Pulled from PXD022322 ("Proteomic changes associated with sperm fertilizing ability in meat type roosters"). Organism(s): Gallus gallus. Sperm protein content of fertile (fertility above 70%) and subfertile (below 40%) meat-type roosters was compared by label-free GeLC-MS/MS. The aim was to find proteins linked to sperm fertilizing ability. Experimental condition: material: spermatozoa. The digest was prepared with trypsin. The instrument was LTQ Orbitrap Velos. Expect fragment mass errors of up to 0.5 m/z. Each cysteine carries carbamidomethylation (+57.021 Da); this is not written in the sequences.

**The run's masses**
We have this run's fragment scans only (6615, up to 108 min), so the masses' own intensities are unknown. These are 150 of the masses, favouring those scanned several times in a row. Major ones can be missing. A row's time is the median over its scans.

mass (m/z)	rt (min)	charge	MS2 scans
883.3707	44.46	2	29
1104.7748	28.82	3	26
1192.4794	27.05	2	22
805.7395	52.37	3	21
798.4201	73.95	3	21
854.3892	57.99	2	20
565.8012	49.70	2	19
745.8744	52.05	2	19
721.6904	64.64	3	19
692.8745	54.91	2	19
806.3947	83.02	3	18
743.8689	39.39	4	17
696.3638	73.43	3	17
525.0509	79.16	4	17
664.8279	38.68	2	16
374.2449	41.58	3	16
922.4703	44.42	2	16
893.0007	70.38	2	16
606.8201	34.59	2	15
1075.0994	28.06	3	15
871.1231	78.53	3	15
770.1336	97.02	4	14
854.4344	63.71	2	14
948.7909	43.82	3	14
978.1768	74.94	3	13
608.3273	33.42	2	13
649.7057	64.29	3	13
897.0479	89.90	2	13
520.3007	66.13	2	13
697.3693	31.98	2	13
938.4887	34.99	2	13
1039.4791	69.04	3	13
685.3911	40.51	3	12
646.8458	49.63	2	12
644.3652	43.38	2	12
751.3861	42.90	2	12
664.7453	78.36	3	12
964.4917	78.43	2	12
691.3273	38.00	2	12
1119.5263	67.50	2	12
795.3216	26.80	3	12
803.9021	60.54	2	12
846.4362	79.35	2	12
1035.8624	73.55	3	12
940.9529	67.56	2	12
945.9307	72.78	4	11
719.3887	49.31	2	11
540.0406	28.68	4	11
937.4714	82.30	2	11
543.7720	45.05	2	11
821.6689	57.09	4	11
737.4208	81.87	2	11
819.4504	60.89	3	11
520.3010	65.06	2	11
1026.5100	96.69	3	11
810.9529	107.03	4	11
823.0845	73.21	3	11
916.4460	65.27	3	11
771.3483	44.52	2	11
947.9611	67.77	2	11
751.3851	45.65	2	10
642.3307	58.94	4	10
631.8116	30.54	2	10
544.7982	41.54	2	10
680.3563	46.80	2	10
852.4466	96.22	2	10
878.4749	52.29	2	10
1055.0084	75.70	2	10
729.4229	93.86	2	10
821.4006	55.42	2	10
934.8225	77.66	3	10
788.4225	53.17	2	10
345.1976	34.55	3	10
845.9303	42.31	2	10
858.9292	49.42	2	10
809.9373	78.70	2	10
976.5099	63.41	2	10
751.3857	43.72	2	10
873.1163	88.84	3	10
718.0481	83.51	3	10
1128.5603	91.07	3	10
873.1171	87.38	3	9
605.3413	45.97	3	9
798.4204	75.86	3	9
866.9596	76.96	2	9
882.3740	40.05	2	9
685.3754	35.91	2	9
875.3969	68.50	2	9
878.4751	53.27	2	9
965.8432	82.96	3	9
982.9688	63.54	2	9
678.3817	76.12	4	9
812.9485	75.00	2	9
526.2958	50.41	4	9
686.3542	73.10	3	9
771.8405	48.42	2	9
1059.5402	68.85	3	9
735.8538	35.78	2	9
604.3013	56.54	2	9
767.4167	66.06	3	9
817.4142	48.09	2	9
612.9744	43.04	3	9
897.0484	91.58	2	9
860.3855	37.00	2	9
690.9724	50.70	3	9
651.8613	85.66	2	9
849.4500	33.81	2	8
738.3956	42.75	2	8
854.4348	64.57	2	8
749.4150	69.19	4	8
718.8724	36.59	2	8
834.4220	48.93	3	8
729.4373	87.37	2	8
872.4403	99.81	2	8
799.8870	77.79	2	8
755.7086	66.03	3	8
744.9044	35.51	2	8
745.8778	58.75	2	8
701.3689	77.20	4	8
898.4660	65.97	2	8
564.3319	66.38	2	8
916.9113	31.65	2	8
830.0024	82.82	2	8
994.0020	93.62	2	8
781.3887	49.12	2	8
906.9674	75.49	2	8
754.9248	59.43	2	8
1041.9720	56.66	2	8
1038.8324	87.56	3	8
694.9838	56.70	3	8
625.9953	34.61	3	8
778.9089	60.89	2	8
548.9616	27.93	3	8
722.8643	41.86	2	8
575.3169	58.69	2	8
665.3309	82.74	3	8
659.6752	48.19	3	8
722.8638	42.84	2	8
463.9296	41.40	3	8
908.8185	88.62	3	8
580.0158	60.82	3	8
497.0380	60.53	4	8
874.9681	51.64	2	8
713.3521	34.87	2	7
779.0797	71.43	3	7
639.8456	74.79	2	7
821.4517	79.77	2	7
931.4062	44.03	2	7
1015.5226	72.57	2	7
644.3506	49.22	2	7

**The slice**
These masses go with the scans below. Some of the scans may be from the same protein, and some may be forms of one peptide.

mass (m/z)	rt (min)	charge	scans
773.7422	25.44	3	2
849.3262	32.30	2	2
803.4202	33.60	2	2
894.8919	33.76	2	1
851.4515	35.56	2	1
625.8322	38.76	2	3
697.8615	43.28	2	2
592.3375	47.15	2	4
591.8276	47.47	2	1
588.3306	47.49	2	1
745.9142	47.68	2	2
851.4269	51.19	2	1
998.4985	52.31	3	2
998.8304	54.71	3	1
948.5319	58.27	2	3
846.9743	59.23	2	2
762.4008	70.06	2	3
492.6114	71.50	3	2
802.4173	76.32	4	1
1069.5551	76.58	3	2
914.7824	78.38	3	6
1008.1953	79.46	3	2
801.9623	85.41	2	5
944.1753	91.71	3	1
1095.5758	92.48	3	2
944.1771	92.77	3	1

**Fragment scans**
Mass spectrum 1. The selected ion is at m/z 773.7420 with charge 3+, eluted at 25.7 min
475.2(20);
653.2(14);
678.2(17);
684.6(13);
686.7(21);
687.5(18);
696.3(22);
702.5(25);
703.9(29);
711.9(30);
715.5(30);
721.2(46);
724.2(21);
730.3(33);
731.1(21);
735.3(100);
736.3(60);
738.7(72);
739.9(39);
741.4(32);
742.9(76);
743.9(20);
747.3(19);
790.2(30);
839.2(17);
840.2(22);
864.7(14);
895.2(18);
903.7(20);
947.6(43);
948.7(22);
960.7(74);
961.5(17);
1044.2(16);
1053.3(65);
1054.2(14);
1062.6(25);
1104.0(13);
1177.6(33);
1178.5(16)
Annotated peaks:
| m/z | ion |
|---|---|
| 475.2 | y4 |
| 702.5 | y6 +QV |
| 947.6 | y9 +GST |
| 1062.6 | y10 +D |
| 1177.6 | y11 +D |
| 703.9 | y13²⁺ +TK |
| 790.2 | y15²⁺ +TA |
| 903.7 | y17²⁺ +QV |
| 960.7 | y18²⁺ +N |
| 1053.3 | y20²⁺ +GK |
| 1104.0 | y21²⁺ +T |
| 741.4 | b7 |
| 715.5 | b14²⁺ |
| 1044.2 | y20-H2O²⁺ |
| 864.7 | b17-H2O²⁺ |
| 948.7 | y9+i |
| 1178.5 | y11+i |
Rank 1: ITGKNQVTATKDDGSTQVINTK
Match probability: 99%

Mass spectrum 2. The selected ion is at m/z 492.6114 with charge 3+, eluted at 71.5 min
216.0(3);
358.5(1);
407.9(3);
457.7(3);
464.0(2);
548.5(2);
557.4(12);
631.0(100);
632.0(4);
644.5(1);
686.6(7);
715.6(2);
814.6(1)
Annotated peaks:
| m/z | ion |
|---|---|
| 715.6 | y6 |
| 814.6 | y7 +V |
| 557.4 | y10²⁺ +EGI |
| 631.0 | y11²⁺ +F |
| 216.0 | b2 +SQ |
| 457.7 | y12-H2O³⁺ |
Rank 1: SQFEGIVADLIKR
Match probability: 99%

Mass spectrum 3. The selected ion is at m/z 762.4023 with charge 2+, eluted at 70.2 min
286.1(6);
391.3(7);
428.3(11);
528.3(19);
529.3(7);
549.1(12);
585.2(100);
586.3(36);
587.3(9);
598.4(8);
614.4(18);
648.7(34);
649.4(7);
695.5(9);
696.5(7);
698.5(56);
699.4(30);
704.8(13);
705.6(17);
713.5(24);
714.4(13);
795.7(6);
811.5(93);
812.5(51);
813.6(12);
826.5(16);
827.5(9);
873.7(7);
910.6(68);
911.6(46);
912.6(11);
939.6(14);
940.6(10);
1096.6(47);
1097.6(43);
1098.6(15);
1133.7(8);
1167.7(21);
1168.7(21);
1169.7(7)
Annotated peaks:
| m/z | ion |
|---|---|
| 391.3 | y3 +SER |
| 528.3 | y4 +H |
| 585.2 | y5 +G |
| 698.5 | y6 +L |
| 811.5 | y7 +I |
| 910.6 | y8 +V |
| 1096.6 | y9 +W |
| 549.1 | y9²⁺ |
| 1167.7 | y10 +A |
| 648.7 | y12²⁺ +GA |
| 704.8 | y13²⁺ +I |
| 286.1 | b3 +DIG |
| 428.3 | b5 +AA |
| 614.4 | b6 +W |
| 713.5 | b7 +V |
| 826.5 | b8 +I |
| 939.6 | b9 +L |
| 1133.7 | b11 +GH |
| 529.3 | y4+i |
| 586.3 | y5+i |
| 699.4 | y6+i |
| 714.4 | b7+i |
| 812.5 | y7+i |
| 827.5 | b8+i |
| 911.6 | y8+i |
| 940.6 | b9+i |
Rank 1: DIGAAWVILGHSER
Match probability: 99%

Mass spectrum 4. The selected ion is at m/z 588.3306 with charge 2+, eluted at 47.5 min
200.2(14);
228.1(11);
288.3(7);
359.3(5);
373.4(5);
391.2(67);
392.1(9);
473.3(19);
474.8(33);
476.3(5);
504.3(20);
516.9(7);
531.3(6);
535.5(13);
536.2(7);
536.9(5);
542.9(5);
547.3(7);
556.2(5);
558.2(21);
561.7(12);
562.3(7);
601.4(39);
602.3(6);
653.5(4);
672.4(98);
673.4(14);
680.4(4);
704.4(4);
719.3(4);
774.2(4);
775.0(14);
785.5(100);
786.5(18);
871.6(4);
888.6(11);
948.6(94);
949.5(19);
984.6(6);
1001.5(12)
Annotated peaks:
| m/z | ion |
|---|---|
| 288.3 | y2 +IR |
| 359.3 | y3 +A |
| 473.3 | y4 +N |
| 601.4 | y5 +Q |
| 672.4 | y6 +A |
| 785.5 | y7 +L |
| 948.6 | y8 +Y |
| 474.8 | y8²⁺ |
| 531.3 | y9²⁺ +L |
| 228.1 | b2 +NL |
| 391.2 | b3 +Y |
| 504.3 | b4 +L |
| 888.6 | b8 |
| 1001.5 | b9 +I |
| 558.2 | b5-NH3 |
| 871.6 | b8-NH3 |
| 984.6 | b9-NH3 |
| 200.2 | a2 |
| 476.3 | a4 |
| 392.1 | b3+i |
| 602.3 | y5+i |
| 673.4 | y6+i |
| 786.5 | y7+i |
| 949.5 | y8+i |
Rank 1: NLYLAQNAIR
Match probability: 99%

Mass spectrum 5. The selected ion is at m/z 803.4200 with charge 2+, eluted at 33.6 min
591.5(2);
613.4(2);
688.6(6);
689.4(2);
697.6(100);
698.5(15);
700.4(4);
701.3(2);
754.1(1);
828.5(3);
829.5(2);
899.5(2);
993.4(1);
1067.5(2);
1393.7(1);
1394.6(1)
Annotated peaks:
| m/z | ion |
|---|---|
| 613.4 | y5 |
| 700.4 | y6 +S |
| 828.5 | y7 +Q |
| 697.6 | y14²⁺ |
| 688.6 | y14-H2O²⁺ |
| 701.3 | y6+i |
| 829.5 | y7+i |
Rank 1: VIPDGGPAAQSPQNVR
Match probability: 99%

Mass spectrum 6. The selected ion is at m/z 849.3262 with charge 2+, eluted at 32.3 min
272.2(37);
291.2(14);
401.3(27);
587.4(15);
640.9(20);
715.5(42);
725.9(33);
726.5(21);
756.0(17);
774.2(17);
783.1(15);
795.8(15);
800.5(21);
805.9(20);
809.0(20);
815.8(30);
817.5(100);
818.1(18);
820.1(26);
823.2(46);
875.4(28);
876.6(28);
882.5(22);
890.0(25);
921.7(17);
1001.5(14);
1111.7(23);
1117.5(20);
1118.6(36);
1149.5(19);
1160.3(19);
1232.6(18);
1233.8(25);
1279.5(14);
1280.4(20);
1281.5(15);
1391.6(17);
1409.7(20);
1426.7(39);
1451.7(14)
Annotated peaks:
| m/z | ion |
|---|---|
| 272.2 | y2 +PR |
| 401.3 | y3 +E |
| 587.4 | y4 +W |
| 715.5 | y5 +Q |
| 875.4 | y6 +C |
| 1117.5 | y8 +QN |
| 1232.6 | y9 +D |
| 725.9 | y11²⁺ +AM(+15.99) |
| 805.9 | y12²⁺ +C |
| 823.2 | b7 |
| 1426.7 | b11 |
| 1279.5 | b10-H2O |
| 1280.4 | b10-NH3 |
| 291.2 | a3 |
| 1281.5 | b10-NH3+i |
Rank 1: SCAM(+15.99)DQNCQWEPR
Match probability: 99%

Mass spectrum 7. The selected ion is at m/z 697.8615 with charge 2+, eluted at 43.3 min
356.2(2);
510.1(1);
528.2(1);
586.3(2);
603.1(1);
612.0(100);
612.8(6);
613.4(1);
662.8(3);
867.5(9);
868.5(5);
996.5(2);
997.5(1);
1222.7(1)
Annotated peaks:
| m/z | ion |
|---|---|
| 586.3 | y5 |
| 867.5 | y8 +PAI |
| 996.5 | y9 +E |
| 1222.7 | y11 +PE |
| 612.0 | y11²⁺ |
| 528.2 | b5 |
| 510.1 | b5-H2O |
| 868.5 | y8+i |
| 997.5 | y9+i |
Rank 1: ATPEEPAILDNPK
Match probability: 90%

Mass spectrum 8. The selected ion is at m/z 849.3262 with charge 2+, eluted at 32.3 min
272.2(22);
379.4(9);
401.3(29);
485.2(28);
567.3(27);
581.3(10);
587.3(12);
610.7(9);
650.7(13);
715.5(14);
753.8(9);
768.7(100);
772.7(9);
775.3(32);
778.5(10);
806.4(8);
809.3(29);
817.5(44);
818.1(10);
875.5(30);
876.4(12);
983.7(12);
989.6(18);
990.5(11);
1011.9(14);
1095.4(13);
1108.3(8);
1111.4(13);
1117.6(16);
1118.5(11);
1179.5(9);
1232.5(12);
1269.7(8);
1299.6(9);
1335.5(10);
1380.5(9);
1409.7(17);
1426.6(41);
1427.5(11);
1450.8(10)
The same precursor as scan 6 and at about the same time. The peaks in common include scan 6's b11, y2, y3, y4, y5, y6, y8 and y9.
Annotated peaks:
| m/z | ion |
|---|---|
| 272.2 | y2 +PR |
| 401.3 | y3 +E |
| 587.3 | y4 +W |
| 715.5 | y5 +Q |
| 875.5 | y6 +C |
| 989.6 | y7 +N |
| 1117.6 | y8 +Q |
| 1232.5 | y9 +D |
| 1450.8 | y11 +AM(+15.99) |
| 581.3 | b5 |
| 1111.4 | b9 |
| 1426.6 | b11 +WE |
| 806.4 | b7-NH3 |
| 1269.7 | a10 |
| 876.4 | y6+i |
| 990.5 | y7+i |
| 1118.5 | y8+i |
| 1427.5 | b11+i |
Rank 1: SCAM(+15.99)DQNCQWEPR
Match probability: 99%

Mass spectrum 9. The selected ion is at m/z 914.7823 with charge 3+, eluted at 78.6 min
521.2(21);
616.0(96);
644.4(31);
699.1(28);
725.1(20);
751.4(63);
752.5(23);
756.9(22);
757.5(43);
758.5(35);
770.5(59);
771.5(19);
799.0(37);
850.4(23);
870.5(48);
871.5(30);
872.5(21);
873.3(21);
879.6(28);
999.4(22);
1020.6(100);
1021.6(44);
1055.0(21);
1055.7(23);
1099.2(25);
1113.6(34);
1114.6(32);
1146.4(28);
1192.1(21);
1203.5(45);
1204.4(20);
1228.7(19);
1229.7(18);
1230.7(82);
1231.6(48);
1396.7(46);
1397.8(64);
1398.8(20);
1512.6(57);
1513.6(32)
Annotated peaks:
| m/z | ion |
|---|---|
| 616.0 | y16³⁺ |
| 770.5 | b9 |
| 1397.8 | b16 |
| 1146.4 | b24²⁺ |
| 1203.5 | b25²⁺ +I |
| 850.4 | y6-H2O |
| 1020.6 | y8-H2O |
| 1230.7 | y10-H2O |
| 771.5 | b9+i |
| 1021.6 | y8-H2O+i |
| 1231.6 | y10-H2O+i |
| 1398.8 | b16+i |
Rank 1: (+42.01)-GGTAPTEGGAGPAPHPPPLLGACWIYR
Match probability: 45%

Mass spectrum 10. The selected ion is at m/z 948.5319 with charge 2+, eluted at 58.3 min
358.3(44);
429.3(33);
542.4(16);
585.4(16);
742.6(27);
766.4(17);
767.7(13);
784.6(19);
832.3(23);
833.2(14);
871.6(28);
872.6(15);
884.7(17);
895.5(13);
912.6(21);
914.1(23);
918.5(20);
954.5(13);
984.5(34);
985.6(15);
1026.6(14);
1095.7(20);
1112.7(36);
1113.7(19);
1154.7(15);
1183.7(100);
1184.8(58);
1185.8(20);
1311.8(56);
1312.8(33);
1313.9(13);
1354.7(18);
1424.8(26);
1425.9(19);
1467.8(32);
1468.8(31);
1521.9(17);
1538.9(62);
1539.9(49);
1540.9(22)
Annotated peaks:
| m/z | ion |
|---|---|
| 358.3 | y3 +PNK |
| 429.3 | y4 +A |
| 542.4 | y5 +I |
| 742.6 | y7 +SI |
| 871.6 | y8 +E |
| 984.5 | y9 +L |
| 1112.7 | y10 +Q |
| 1183.7 | y11 +A |
| 1311.8 | y12 +K |
| 1424.8 | y13 +L |
| 585.4 | b5 |
| 784.6 | b7 +KA |
| 912.6 | b8 +Q |
| 1154.7 | b10 +LE |
| 1354.7 | b12 +SI |
| 1467.8 | b13 +I |
| 1538.9 | b14 +A |
| 1095.7 | y10-NH3 |
| 766.4 | b7-H2O |
| 895.5 | b8-NH3 |
| 1521.9 | b14-NH3 |
| 872.6 | y8+i |
| 985.6 | y9+i |
| 1113.7 | y10+i |
| 1184.8 | y11+i |
| 1312.8 | y12+i |
| 1425.9 | y13+i |
| 1468.8 | b13+i |
| 1539.9 | b14+i |
Rank 1: TNQQLKAQLESIIAPNK
Match probability: 99%

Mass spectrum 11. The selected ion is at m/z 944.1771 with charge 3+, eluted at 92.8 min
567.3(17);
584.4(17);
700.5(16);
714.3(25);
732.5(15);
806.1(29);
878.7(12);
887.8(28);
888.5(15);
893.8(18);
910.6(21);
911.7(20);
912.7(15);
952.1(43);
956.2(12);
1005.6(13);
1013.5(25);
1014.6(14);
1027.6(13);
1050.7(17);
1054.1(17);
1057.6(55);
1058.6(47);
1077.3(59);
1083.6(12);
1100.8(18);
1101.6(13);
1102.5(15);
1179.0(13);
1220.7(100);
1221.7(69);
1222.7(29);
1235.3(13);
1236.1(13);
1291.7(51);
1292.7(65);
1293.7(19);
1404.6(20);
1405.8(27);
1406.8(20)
Annotated peaks:
| m/z | ion |
|---|---|
| 732.5 | y7 |
| 1057.6 | y10 +EPV |
| 1220.7 | y11 +Y |
| 1291.7 | y12 +A |
| 584.4 | b6 |
| 1013.5 | b9 +KDW |
| 806.1 | b15²⁺ |
| 887.8 | b16²⁺ +Y |
| 952.1 | b17²⁺ +E |
| 700.5 | b19³⁺ +PV |
| 1179.0 | b21²⁺ +WA |
| 1235.3 | b22²⁺ +I |
| 910.6 | y9-H2O |
| 567.3 | b6-NH3 |
| 1083.6 | b10-NH3 |
| 878.7 | b16-H2O²⁺ |
| 1014.6 | b9+i |
| 1221.7 | y11+i |
Rank 1: AIADNVKDWSKVVLAYEPVWAIGTGK
Match probability: 90%

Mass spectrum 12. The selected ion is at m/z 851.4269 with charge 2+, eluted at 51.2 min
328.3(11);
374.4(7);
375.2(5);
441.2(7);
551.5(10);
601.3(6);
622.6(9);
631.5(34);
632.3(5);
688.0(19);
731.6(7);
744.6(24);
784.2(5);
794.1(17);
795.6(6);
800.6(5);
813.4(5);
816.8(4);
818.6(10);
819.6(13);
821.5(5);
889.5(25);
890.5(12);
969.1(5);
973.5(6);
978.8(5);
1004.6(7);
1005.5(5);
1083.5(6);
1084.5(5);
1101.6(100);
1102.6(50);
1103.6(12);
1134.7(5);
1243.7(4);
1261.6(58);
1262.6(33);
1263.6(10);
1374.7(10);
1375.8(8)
Annotated peaks:
| m/z | ion |
|---|---|
| 374.4 | y3 +ARK |
| 731.6 | y6 +LED |
| 818.6 | y7 +S |
| 889.5 | y8 +A |
| 1004.6 | y9 +D |
| 1101.6 | y10 +P |
| 551.5 | y10²⁺ |
| 1261.6 | y11 +C |
| 631.5 | y11²⁺ |
| 1374.7 | y12 +I |
| 688.0 | y12²⁺ |
| 744.6 | y13²⁺ +L |
| 794.1 | y14²⁺ +V |
| 328.3 | b3 +DVL |
| 441.2 | b4 +I |
| 813.4 | b7 +CPD |
| 800.6 | y7-H2O |
| 1083.5 | y10-H2O |
| 1243.7 | y11-H2O |
| 622.6 | y11-H2O²⁺ |
| 795.6 | b7-H2O |
| 890.5 | y8+i |
| 1005.5 | y9+i |
| 1102.6 | y10+i |
| 1262.6 | y11+i |
| 1375.8 | y12+i |
Rank 1: DVLICPDASLEDARK
Match probability: 99%

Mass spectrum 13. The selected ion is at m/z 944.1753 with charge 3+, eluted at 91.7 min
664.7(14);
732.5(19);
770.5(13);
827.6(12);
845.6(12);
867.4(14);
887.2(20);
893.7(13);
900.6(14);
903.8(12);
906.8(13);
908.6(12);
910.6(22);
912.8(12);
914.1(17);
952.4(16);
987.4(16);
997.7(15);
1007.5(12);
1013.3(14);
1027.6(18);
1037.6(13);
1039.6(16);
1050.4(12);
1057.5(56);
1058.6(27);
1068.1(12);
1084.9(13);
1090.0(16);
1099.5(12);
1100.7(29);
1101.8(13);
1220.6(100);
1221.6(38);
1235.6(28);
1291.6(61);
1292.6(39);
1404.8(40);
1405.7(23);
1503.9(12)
Same precursor as scan 11. Recurring here: that scan's b17²⁺, b22²⁺, y7, y10, y11 and y12.
Annotated peaks:
| m/z | ion |
|---|---|
| 732.5 | y7 |
| 1057.5 | y10 +EPV |
| 1220.6 | y11 +Y |
| 1291.6 | y12 +A |
| 1404.8 | y13 +L |
| 1503.9 | y14 +V |
| 1100.7 | b10 |
| 770.5 | b14²⁺ |
| 952.4 | b17²⁺ +AYE |
| 1050.4 | b19²⁺ +PV |
| 1235.6 | b22²⁺ +WAI |
| 910.6 | y9-H2O |
| 1039.6 | y10-H2O |
| 900.6 | y17-H2O²⁺ |
| 1058.6 | y10+i |
| 1101.8 | b10+i |
| 1221.6 | y11+i |
| 1292.6 | y12+i |
| 1405.7 | y13+i |
Rank 1: AIADNVKDWSKVVLAYEPVWAIGTGK
Match probability: 90%

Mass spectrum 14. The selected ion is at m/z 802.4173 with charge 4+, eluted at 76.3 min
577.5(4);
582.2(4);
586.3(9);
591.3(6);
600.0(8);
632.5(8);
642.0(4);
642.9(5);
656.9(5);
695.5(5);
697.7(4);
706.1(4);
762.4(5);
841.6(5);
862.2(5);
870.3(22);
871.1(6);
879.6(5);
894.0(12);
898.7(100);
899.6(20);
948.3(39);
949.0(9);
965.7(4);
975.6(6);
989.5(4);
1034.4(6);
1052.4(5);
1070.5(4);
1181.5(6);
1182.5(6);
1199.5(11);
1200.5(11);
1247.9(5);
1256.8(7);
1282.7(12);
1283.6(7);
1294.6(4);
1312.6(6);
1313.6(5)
Annotated peaks:
| m/z | ion |
|---|---|
| 582.2 | y5 |
| 695.5 | y6 +I |
| 1282.7 | y11 |
| 642.0 | y11²⁺ |
| 841.6 | y15²⁺ |
| 870.3 | y16²⁺ +G |
| 898.7 | y17²⁺ +G |
| 948.3 | y18²⁺ +V |
| 632.5 | y18³⁺ |
| 894.0 | y25³⁺ |
| 1052.4 | b10 |
| 1312.6 | b12 +FL |
| 656.9 | b12²⁺ |
| 1256.8 | b24²⁺ |
| 1034.4 | b10-H2O |
| 1181.5 | b11-H2O |
| 1294.6 | b12-H2O |
| 1199.5 | b11 or b23²⁺ |
| 1283.6 | y11+i |
| 1313.6 | b12+i |
Rank 1: ELASQHDVDGFLVGGASLKPEFVDIINAKH
Match probability: 90%

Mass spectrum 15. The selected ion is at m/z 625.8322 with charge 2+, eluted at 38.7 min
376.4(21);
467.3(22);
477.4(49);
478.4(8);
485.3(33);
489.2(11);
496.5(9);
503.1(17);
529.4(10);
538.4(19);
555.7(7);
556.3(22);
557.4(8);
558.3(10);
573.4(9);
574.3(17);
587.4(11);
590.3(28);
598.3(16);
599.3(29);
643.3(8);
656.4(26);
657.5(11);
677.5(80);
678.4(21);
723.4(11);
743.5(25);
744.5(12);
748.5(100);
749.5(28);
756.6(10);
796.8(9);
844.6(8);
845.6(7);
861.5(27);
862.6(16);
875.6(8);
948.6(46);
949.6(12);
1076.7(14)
Annotated peaks:
| m/z | ion |
|---|---|
| 376.4 | y3 +TQK |
| 477.4 | y4 +T |
| 590.3 | y5 +L |
| 677.5 | y6 +S |
| 748.5 | y7 +A |
| 861.5 | y8 +L |
| 948.6 | y9 +S |
| 1076.7 | y11 +GA |
| 503.1 | b6 |
| 574.3 | b7 +A |
| 875.6 | b10 +SLT |
| 844.6 | y8-NH3 |
| 485.3 | b6-H2O |
| 556.3 | b7-H2O |
| 643.3 | b8-H2O |
| 573.4 | y5-NH3 or y12-H2O²⁺ |
| 478.4 | y4+i |
| 557.4 | b7-H2O+i |
| 678.4 | y6+i |
| 749.5 | y7+i |
| 862.6 | y8+i |
| 949.6 | y9+i |
Rank 1: SSGASLASLTTQK
Match probability: 99%

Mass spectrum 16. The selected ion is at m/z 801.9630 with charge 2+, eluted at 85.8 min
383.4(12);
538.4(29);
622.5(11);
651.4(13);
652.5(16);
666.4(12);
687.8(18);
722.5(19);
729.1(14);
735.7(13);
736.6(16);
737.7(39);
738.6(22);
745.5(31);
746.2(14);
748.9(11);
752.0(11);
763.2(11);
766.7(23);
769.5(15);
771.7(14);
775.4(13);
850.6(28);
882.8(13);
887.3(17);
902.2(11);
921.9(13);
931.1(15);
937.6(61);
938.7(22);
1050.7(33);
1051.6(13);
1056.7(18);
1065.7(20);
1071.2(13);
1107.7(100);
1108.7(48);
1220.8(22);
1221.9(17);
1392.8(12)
Annotated peaks:
| m/z | ion |
|---|---|
| 538.4 | y4 |
| 651.4 | y5 +L |
| 722.5 | y6 +A |
| 850.6 | y7 +Q |
| 937.6 | y8 +S |
| 1050.7 | y9 +L |
| 1107.7 | y10 +G |
| 1220.8 | y11 +L |
| 1392.8 | y13 +TA |
| 745.5 | y14²⁺ +P |
| 383.4 | b4 |
| 666.4 | b7 +LGL |
| 1065.7 | b11 |
| 938.7 | y8+i |
| 1051.6 | y9+i |
| 1108.7 | y10+i |
| 1221.9 | y11+i |
Rank 1: IPTALGLSQALYSLR
Match probability: 99%

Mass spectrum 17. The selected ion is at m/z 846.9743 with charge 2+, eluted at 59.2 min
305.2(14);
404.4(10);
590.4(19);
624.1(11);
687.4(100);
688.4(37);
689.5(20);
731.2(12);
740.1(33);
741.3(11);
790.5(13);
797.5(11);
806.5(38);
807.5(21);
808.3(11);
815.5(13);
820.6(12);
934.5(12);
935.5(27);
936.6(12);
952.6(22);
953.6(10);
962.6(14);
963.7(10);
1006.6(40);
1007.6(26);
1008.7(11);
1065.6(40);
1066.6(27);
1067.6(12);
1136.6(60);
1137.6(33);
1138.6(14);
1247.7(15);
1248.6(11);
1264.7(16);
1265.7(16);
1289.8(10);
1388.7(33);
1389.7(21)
Annotated peaks:
| m/z | ion |
|---|---|
| 305.2 | y3 +TGK |
| 404.4 | y4 +V |
| 590.4 | y5 +W |
| 687.4 | y6 +P |
| 952.6 | y8 +QH |
| 1065.6 | y9 +L |
| 1136.6 | y10 +A |
| 1264.7 | y11 +Q |
| 740.1 | y13²⁺ +TL |
| 790.5 | y14²⁺ +T |
| 1006.6 | b9 |
| 1289.8 | b11 +PW |
| 1388.7 | b12 +V |
| 934.5 | y8-H2O |
| 935.5 | y8-NH3 |
| 1247.7 | y11-NH3 |
| 688.4 | y6+i |
| 936.6 | y8-NH3+i |
| 953.6 | y8+i |
| 1007.6 | b9+i |
| 1066.6 | y9+i |
| 1137.6 | y10+i |
| 1248.6 | y11-NH3+i |
| 1389.7 | b12+i |
Rank 1: LTTLQALQHPWVTGK
Match probability: 99%

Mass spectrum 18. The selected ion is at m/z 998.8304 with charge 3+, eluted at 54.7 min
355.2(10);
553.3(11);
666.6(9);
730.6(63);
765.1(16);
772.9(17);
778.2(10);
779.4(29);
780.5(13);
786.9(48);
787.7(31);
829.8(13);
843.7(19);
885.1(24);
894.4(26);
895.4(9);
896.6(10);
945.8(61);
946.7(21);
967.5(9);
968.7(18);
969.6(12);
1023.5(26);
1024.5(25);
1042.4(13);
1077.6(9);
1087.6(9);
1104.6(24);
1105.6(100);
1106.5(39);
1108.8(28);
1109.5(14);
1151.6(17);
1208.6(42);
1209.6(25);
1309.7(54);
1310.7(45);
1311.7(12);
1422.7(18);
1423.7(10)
Annotated peaks:
| m/z | ion |
|---|---|
| 779.4 | y7 |
| 894.4 | y8 +D |
| 1023.5 | y9 +E |
| 1151.6 | y10 +K |
| 1208.6 | y11 +G |
| 1309.7 | y12 +T |
| 1422.7 | y13 +I |
| 945.8 | y17²⁺ |
| 1105.6 | b9 |
| 553.3 | b9²⁺ |
| 666.6 | b11²⁺ +PE |
| 730.6 | b12²⁺ +Q |
| 786.9 | b13²⁺ +L |
| 843.7 | b14²⁺ +I |
| 1108.8 | b19²⁺ |
| 885.1 | b15-H2O²⁺ |
| 1077.6 | a9 |
| 1087.6 | y19²⁺ or b9-H2O |
| 780.5 | y7+i |
| 895.4 | y8+i |
| 1106.5 | b9+i |
| 1209.6 | y11+i |
| 1310.7 | y12+i |
| 1423.7 | y13+i |
Rank 1: TGTYRQ(+0.98)LFHPEQLITGKEDAANNYAR
Match probability: 85%

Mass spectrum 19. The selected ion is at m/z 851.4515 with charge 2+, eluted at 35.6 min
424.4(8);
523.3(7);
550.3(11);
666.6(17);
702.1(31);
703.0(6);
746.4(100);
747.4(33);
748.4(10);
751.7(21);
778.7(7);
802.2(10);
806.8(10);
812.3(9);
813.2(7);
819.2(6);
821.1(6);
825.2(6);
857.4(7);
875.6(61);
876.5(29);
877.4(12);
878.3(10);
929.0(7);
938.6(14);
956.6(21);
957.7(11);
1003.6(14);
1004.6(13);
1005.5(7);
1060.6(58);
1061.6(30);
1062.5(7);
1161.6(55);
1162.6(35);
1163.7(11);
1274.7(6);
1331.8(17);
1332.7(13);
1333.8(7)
Annotated peaks:
| m/z | ion |
|---|---|
| 550.3 | y4 |
| 746.4 | y6 +PV |
| 875.6 | y7 +E |
| 1003.6 | y8 +K |
| 1060.6 | y9 +G |
| 1161.6 | y10 +T |
| 1274.7 | y11 +L |
| 1331.8 | y12 +G |
| 666.6 | y12²⁺ |
| 702.1 | y13²⁺ +A |
| 751.7 | y14²⁺ +V |
| 802.2 | y15²⁺ +T |
| 956.6 | b10 |
| 857.4 | y7-H2O |
| 523.3 | b6-H2O |
| 938.6 | b10-H2O |
| 747.4 | y6+i |
| 876.5 | y7+i |
| 957.7 | b10+i |
| 1061.6 | y9+i |
| 1162.6 | y10+i |
| 1332.7 | y12+i |
Rank 1: VTVAGLTGKEPVQCSR
Match probability: 99%

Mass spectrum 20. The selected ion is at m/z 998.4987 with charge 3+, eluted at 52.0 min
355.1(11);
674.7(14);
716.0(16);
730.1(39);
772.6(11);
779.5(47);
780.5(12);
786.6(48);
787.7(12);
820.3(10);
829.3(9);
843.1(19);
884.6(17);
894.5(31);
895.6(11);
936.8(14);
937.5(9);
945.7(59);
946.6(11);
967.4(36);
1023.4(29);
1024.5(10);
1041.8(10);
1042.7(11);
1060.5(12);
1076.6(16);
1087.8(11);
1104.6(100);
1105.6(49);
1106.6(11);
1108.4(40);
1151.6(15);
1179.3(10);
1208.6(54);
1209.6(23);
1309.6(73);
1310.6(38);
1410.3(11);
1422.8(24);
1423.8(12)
Relative to scan 18, this peptide measures about 1.00 Da lighter. Shared peaks include scan 18's y7, y8, y9, y10, y11, y12, y13 and y17²⁺.
Annotated peaks:
| m/z | ion |
|---|---|
| 779.5 | y7 |
| 894.5 | y8 +D |
| 1023.4 | y9 +E |
| 1151.6 | y10 +K |
| 1208.6 | y11 +G |
| 1309.6 | y12 +T |
| 1422.8 | y13 +I |
| 945.7 | y17²⁺ |
| 1087.8 | y19²⁺ +FH |
| 820.3 | b7 |
| 967.4 | b8 +F |
| 1104.6 | b9 +H |
| 730.1 | b12²⁺ +PEQ |
| 786.6 | b13²⁺ +L |
| 843.1 | b14²⁺ +I |
| 1108.4 | b19²⁺ |
| 1179.3 | b21²⁺ +AA |
| 1410.3 | b25²⁺ |
| 884.6 | b15-H2O²⁺ |
| 1041.8 | b18-H2O²⁺ |
| 1076.6 | a9 |
| 780.5 | y7+i |
| 895.6 | y8+i |
| 1024.5 | y9+i |
| 1105.6 | b9+i |
| 1209.6 | y11+i |
| 1310.6 | y12+i |
| 1423.8 | y13+i |
Rank 1: TGTYRQLFHPEQLITGKEDAANNYAR
Match probability: 99%

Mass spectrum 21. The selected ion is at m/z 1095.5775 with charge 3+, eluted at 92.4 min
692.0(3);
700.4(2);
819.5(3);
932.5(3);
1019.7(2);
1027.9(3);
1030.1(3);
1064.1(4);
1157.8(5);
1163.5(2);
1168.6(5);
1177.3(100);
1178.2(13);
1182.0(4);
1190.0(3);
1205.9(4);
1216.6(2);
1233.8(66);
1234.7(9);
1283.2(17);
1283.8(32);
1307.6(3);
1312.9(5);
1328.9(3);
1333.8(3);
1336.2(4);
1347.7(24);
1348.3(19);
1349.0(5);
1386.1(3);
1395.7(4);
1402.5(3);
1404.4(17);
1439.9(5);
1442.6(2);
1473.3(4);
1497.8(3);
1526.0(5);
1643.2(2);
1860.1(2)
Annotated peaks:
| m/z | ion |
|---|---|
| 700.4 | y12²⁺ |
| 1177.3 | y22²⁺ |
| 1233.8 | y23²⁺ +I |
| 1283.2 | y24²⁺ +V |
| 1347.7 | y25²⁺ +E |
| 1404.4 | y26²⁺ +L |
| 1439.9 | y27²⁺ +A |
| 1526.0 | y29²⁺ +GD |
| 819.5 | b8 |
| 932.5 | b9 +I |
Rank 1: AYGDALEVIPSTLAENAGLNPISTVTELRNR
Match probability: 90%

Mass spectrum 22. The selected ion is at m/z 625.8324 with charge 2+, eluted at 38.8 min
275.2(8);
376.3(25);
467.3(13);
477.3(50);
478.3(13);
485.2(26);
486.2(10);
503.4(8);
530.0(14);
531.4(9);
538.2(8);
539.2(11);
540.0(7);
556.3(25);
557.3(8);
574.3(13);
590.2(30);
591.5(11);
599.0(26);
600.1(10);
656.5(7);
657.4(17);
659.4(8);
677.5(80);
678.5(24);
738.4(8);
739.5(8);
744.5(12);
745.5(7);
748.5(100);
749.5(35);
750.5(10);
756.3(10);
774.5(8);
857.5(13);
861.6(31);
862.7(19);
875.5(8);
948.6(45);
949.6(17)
Same precursor as scan 15 and at about the same time. Recurring here: that scan's b7, b10, y3, y4, y6, y7, y8 and y9.
Annotated peaks:
| m/z | ion |
|---|---|
| 376.3 | y3 +TQK |
| 477.3 | y4 +T |
| 677.5 | y6 +SL |
| 748.5 | y7 +A |
| 861.6 | y8 +L |
| 948.6 | y9 +S |
| 503.4 | b6 |
| 574.3 | b7 +A |
| 774.5 | b9 +SL |
| 875.5 | b10 +T |
| 659.4 | y6-H2O |
| 485.2 | b6-H2O |
| 556.3 | b7-H2O |
| 756.3 | b9-H2O |
| 857.5 | b10-H2O |
| 478.3 | y4+i |
| 486.2 | b6-H2O+i |
| 557.3 | b7-H2O+i |
| 678.5 | y6+i |
| 749.5 | y7+i |
| 862.7 | y8+i |
| 949.6 | y9+i |
Rank 1: SSGASLASLTTQK
Match probability: 99%

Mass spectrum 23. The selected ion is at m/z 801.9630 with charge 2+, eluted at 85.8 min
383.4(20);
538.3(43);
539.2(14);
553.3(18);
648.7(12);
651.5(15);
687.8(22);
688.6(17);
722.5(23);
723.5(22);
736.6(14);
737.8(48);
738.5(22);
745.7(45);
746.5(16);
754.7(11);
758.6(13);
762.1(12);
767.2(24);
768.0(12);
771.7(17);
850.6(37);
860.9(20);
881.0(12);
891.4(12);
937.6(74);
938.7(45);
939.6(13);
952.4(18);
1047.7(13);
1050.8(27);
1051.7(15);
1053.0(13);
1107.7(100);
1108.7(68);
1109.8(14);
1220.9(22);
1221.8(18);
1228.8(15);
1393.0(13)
The same precursor as scan 16 and at about the same time. Recurring here: scan 16's y6, y7, y8, y9, y10, y11, y13 and y14²⁺.
Annotated peaks:
| m/z | ion |
|---|---|
| 538.3 | y4 |
| 651.5 | y5 +L |
| 722.5 | y6 +A |
| 850.6 | y7 +Q |
| 937.6 | y8 +S |
| 1050.8 | y9 +L |
| 1107.7 | y10 +G |
| 1220.9 | y11 +L |
| 1393.0 | y13 +TA |
| 745.7 | y14²⁺ +P |
| 383.4 | b4 |
| 553.3 | b6 +LG |
| 1228.8 | b12 |
| 1047.7 | b11-H2O |
| 539.2 | y4+i |
| 938.7 | y8+i |
| 1051.7 | y9+i |
| 1108.7 | y10+i |
| 1221.8 | y11+i |
Rank 1: IPTALGLSQALYSLR
Match probability: 99%

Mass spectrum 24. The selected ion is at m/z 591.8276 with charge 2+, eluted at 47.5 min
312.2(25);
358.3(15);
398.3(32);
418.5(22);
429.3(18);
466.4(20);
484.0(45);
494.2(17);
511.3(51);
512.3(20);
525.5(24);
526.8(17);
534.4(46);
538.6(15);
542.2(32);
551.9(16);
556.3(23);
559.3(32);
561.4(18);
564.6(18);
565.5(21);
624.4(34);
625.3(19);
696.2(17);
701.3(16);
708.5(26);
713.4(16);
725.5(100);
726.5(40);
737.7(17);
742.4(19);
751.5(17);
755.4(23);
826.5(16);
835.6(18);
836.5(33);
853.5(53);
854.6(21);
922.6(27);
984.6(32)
Annotated peaks:
| m/z | ion |
|---|---|
| 398.3 | y3 +HNK |
| 511.3 | y4 +L |
| 624.4 | y5 +L |
| 725.5 | y6 +T |
| 853.5 | y7 +Q |
| 484.0 | y8²⁺ +L |
| 534.4 | y9²⁺ +T |
| 559.3 | b5 |
| 922.6 | b8 +LLH |
| 708.5 | y6-NH3 |
| 312.2 | b3-H2O |
| 542.2 | b5-NH3 |
| 512.3 | y4+i |
| 726.5 | y6+i |
| 854.6 | y7+i |
Rank 1: DTLQTLLHNK
Match probability: 99%

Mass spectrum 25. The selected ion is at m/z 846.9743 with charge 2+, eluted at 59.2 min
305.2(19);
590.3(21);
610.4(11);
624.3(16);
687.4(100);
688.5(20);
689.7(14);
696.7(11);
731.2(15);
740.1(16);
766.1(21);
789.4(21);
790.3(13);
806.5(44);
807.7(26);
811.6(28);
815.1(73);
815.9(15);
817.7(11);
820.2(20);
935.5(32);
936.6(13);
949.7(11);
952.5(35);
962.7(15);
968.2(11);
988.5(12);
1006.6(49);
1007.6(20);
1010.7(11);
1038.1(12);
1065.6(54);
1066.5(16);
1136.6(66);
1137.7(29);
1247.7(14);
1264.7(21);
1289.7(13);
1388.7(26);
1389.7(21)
The same precursor as scan 17 and at about the same time. The peaks in common include that scan's y3, y5, y6, y8, y9, y10, y11 and y13²⁺.
Annotated peaks:
| m/z | ion |
|---|---|
| 305.2 | y3 +TGK |
| 590.3 | y5 +WV |
| 687.4 | y6 +P |
| 952.5 | y8 +QH |
| 1065.6 | y9 +L |
| 1136.6 | y10 +A |
| 1264.7 | y11 +Q |
| 740.1 | y13²⁺ +TL |
| 1006.6 | b9 |
| 1289.7 | b11 +PW |
| 1388.7 | b12 +V |
| 806.5 | y7-H2O |
| 935.5 | y8-NH3 |
| 1247.7 | y11-NH3 |
| 610.4 | b6-H2O |
| 988.5 | b9-H2O |
| 688.5 | y6+i |
| 936.6 | y8-NH3+i |
| 1007.6 | b9+i |
| 1066.5 | y9+i |
| 1137.7 | y10+i |
| 1389.7 | b12+i |
Rank 1: LTTLQALQHPWVTGK
Match probability: 99%

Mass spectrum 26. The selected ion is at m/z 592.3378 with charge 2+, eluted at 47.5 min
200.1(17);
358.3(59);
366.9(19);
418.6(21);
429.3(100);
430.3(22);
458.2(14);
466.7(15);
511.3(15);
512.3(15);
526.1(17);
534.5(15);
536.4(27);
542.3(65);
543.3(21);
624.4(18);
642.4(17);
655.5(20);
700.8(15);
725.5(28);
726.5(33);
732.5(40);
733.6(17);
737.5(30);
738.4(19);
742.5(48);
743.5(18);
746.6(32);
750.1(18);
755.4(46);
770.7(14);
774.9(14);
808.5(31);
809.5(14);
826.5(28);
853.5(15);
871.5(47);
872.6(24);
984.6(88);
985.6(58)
Relative to scan 10, the neutral mass is about 712.39 Da lighter. Shared peaks include scan 10's y3, y4, y5, y7, y8 and y9. Shifted by that mass: that scan's b8 to 200.1 (b2 here), b12 to 642.4 (b6 here), b13 to 755.4 (b7 here), b14 to 826.5 (b8 here).
Annotated peaks:
| m/z | ion |
|---|---|
| 358.3 | y3 +PNK |
| 429.3 | y4 +A |
| 542.3 | y5 +I |
| 655.5 | y6 +I |
| 742.5 | y7 +S |
| 871.5 | y8 +E |
| 984.6 | y9 +L |
| 200.1 | b2 +AQ |
| 642.4 | b6 |
| 755.4 | b7 +I |
| 826.5 | b8 +A |
| 725.5 | y7-NH3 |
| 853.5 | y8-H2O |
| 511.3 | b5-H2O |
| 624.4 | b6-H2O |
| 737.5 | b7-H2O |
| 808.5 | b8-H2O |
| 430.3 | y4+i |
| 543.3 | y5+i |
| 743.5 | y7+i |
| 872.6 | y8+i |
| 985.6 | y9+i |
Rank 1: AQLESIIAPNK
Match probability: 99%

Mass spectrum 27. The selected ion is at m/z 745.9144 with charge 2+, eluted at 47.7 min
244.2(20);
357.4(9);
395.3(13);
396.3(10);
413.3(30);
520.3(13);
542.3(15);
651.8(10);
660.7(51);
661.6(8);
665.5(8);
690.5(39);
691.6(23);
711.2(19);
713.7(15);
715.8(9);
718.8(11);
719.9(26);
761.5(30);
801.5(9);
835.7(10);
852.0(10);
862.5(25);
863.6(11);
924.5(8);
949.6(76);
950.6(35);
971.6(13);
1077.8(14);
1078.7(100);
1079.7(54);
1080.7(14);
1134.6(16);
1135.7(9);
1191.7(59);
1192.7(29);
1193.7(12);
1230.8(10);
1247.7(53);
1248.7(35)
Annotated peaks:
| m/z | ion |
|---|---|
| 244.2 | y2 +PK |
| 357.4 | y3 +L |
| 520.3 | y4 +Y |
| 690.5 | y6 +GL |
| 761.5 | y7 +A |
| 862.5 | y8 +T |
| 949.6 | y9 +S |
| 1078.7 | y10 +E |
| 1191.7 | y11 +L |
| 660.7 | y12²⁺ +K |
| 413.3 | b4 |
| 542.3 | b5 +E |
| 801.5 | b8 +STA |
| 971.6 | b10 +GL |
| 1134.6 | b11 +Y |
| 1247.7 | b12 +L |
| 395.3 | b4-H2O |
| 1230.8 | b12-NH3 |
| 863.6 | y8+i |
| 950.6 | y9+i |
| 1079.7 | y10+i |
| 1135.7 | b11+i |
| 1192.7 | y11+i |
| 1248.7 | b12+i |
Rank 1: GNKLESTAGLYLPK
Match probability: 99%

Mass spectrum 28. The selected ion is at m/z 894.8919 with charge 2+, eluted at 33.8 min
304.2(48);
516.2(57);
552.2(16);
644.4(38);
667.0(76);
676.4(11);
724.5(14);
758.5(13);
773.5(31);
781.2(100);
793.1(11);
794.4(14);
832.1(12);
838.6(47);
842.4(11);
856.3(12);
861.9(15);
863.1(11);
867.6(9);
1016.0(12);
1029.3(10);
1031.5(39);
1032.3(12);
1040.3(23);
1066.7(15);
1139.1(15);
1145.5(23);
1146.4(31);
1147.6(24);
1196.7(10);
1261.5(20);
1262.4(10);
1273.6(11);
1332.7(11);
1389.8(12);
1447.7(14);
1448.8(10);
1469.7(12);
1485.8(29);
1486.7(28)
Annotated peaks:
| m/z | ion |
|---|---|
| 304.2 | y2 +ER |
| 516.2 | y4 +PD |
| 644.4 | y5 +K |
| 773.5 | y6 +E |
| 1031.5 | y8 +EE |
| 1146.4 | y9 +D |
| 1261.5 | y10 +D |
| 1332.7 | y11 +A |
| 667.0 | y11²⁺ |
| 1447.7 | y12 +D |
| 724.5 | y12²⁺ |
| 781.2 | y13²⁺ +L |
| 838.6 | y14²⁺ +D |
| 758.5 | b7 |
| 1145.5 | b10 +EEE |
| 1273.6 | b11 +K |
| 1485.8 | b13 +PD |
| 1032.3 | y8+i |
| 1262.4 | y10+i |
| 1448.8 | y12+i |
| 1486.7 | b13+i |
Rank 1: IDLDADDEEEKPDER
Match probability: 99%

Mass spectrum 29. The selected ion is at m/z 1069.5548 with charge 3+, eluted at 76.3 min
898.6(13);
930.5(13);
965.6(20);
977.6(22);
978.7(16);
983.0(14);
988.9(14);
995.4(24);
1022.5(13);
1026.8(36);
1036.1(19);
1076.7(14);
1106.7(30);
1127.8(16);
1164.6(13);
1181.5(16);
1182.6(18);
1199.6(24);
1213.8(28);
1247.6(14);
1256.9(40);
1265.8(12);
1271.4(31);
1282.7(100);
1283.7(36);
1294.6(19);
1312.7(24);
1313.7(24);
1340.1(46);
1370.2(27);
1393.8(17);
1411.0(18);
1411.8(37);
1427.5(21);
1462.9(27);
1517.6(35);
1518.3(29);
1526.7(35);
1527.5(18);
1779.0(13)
Same neutral mass as scan 14, at another charge and at about the same time. The peaks in common include scan 14's b12, b24²⁺, y11 and y17²⁺.
Annotated peaks:
| m/z | ion |
|---|---|
| 1282.7 | y11 |
| 1411.0 | y12 +K |
| 898.6 | y17²⁺ |
| 1106.7 | y21²⁺ |
| 1164.6 | y22²⁺ +D |
| 1213.8 | y23²⁺ +V |
| 1271.4 | y24²⁺ +D |
| 1340.1 | y25²⁺ +H |
| 965.6 | y27³⁺ +SQ |
| 1026.8 | y29³⁺ +LA |
| 1199.6 | b11 |
| 1312.7 | b12 +L |
| 1411.8 | b13 +V |
| 1256.9 | b24²⁺ |
| 1370.2 | b26²⁺ +II |
| 1526.7 | b29²⁺ +NAK |
| 1265.8 | y11-NH3 |
| 977.6 | b9-H2O |
| 1181.5 | b11-H2O |
| 1182.6 | b11-NH3 |
| 1294.6 | b12-H2O |
| 1517.6 | b29-H2O²⁺ |
| 1393.8 | b13-H2O or y12-NH3 |
| 1779.0 | y17-NH3 or b18-H2O |
| 978.7 | b9-H2O+i |
| 1283.7 | y11+i |
Rank 1: ELASQHDVDGFLVGGASLKPEFVDIINAKH
Match probability: 90%

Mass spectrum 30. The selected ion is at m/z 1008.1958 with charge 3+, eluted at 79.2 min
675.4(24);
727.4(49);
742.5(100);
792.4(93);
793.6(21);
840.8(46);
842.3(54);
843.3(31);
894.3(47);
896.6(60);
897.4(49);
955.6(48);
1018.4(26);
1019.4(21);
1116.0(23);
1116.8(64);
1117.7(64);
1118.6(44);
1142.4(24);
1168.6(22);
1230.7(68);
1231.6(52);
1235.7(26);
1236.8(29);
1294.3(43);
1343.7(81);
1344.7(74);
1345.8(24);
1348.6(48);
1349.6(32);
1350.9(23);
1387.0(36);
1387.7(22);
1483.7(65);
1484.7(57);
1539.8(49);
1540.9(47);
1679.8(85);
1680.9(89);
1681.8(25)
Annotated peaks:
| m/z | ion |
|---|---|
| 727.4 | y8 |
| 896.6 | y18²⁺ |
| 1116.0 | y22²⁺ |
| 1236.8 | y25²⁺ +AGN |
| 1350.9 | y27²⁺ +DL |
| 792.4 | b8 |
| 1018.4 | b10 +PE |
| 1117.7 | b11 +V |
| 1230.7 | b12 +I |
| 1343.7 | b13 +L |
| 1539.8 | b15 +PV |
| 793.6 | b8+i |
| 1019.4 | b10+i |
| 1118.6 | b11+i |
| 1231.6 | b12+i |
| 1344.7 | b13+i |
| 1540.9 | b15+i |
Rank 1: HIADLAGNPEVILPVPAFNVINGGSHAGNK isolated at M+1
Match probability: 75%

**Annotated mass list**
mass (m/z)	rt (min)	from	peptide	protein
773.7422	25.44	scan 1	ITGKNQVTATKDDGSTQVINTK	DLD
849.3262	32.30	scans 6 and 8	SCAM(+15.99)DQNCQWEPR	ATRN
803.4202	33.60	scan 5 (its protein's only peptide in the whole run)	VIPDGGPAAQSPQNVR	OGDH (rests on one peptide)
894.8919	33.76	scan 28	IDLDADDEEEKPDER	SLC5A1
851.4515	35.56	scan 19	VTVAGLTGKEPVQCSR	PARK7
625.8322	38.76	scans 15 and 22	SSGASLASLTTQK	ATRN
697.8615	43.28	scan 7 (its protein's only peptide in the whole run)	ATPEEPAILDNPK	aldose reductase (E1BVD1) (rests on one peptide)
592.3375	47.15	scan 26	AQLESIIAPNK	DNALI1
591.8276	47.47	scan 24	DTLQTLLHNK	TEKT5
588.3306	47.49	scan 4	NLYLAQNAIR	LRRC23
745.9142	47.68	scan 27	GNKLESTAGLYLPK	LRRC23
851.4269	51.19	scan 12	DVLICPDASLEDARK	PARK7
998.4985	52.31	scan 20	TGTYRQLFHPEQLITGKEDAANNYAR	TUBA3E
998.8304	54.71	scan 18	TGTYRQ(+0.98)LFHPEQLITGKEDAANNYAR	TUBA3E
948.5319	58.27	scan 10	TNQQLKAQLESIIAPNK	DNALI1
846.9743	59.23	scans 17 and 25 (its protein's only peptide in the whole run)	LTTLQALQHPWVTGK	Calcium/calmodulin-dependent protein kinase type IV (Q3YAU1) (rests on one peptide)
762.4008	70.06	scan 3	DIGAAWVILGHSER	TPI1
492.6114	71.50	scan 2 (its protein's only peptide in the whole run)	SQFEGIVADLIKR	HSPA9 (rests on one peptide)
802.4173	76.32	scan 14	ELASQHDVDGFLVGGASLKPEFVDIINAKH	TPI1
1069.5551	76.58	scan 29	ELASQHDVDGFLVGGASLKPEFVDIINAKH	TPI1
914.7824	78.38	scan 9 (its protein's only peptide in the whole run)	(+42.01)-GGTAPTEGGAGPAPHPPPLLGACWIYR (only a guess)	DOK4, if the peptide is right (rests on one peptide)
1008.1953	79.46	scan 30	HIADLAGNPEVILPVPAFNVINGGSHAGNK isolated at M+1 (uncertain)	ENO1, if the peptide is right
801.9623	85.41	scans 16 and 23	IPTALGLSQALYSLR	LRRC23
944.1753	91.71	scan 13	AIADNVKDWSKVVLAYEPVWAIGTGK	TPI1
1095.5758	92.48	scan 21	AYGDALEVIPSTLAENAGLNPISTVTELRNR	tcp-1 delta
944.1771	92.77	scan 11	AIADNVKDWSKVVLAYEPVWAIGTGK	TPI1

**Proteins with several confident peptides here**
- Scans 3, 11, 13, 14 and 29: 3 peptides of Triosephosphate isomerase (TPI1, P00940). These scans cover residues 85-98, 149-174 and 219-248 of its 248 residues.
- Scans 4, 16, 23 and 27: 3 peptides of Leucine-rich repeat-containing protein 23 (LRRC23, A0A8V0ZSZ9). These scans cover residues 170-184, 190-203 and 206-215 of its 320 residues.
- Scans 6, 8, 15 and 22: 2 peptides of Attractin (ATRN, A0A8V0ZBQ2). These scans cover residues 744-756 and 798-810 of its 1405 residues.
- Scans 10 and 26: 2 peptides of Axonemal dynein light intermediate polypeptide 1 (DNALI1, A0A8V0Z3P5). These scans cover residues 241-257 of its 257 residues.
- Scans 12 and 19: 2 peptides of Protein/nucleic acid deglycase DJ-1 (PARK7, Q8UW59). These scans cover residues 33-63 of its 189 residues.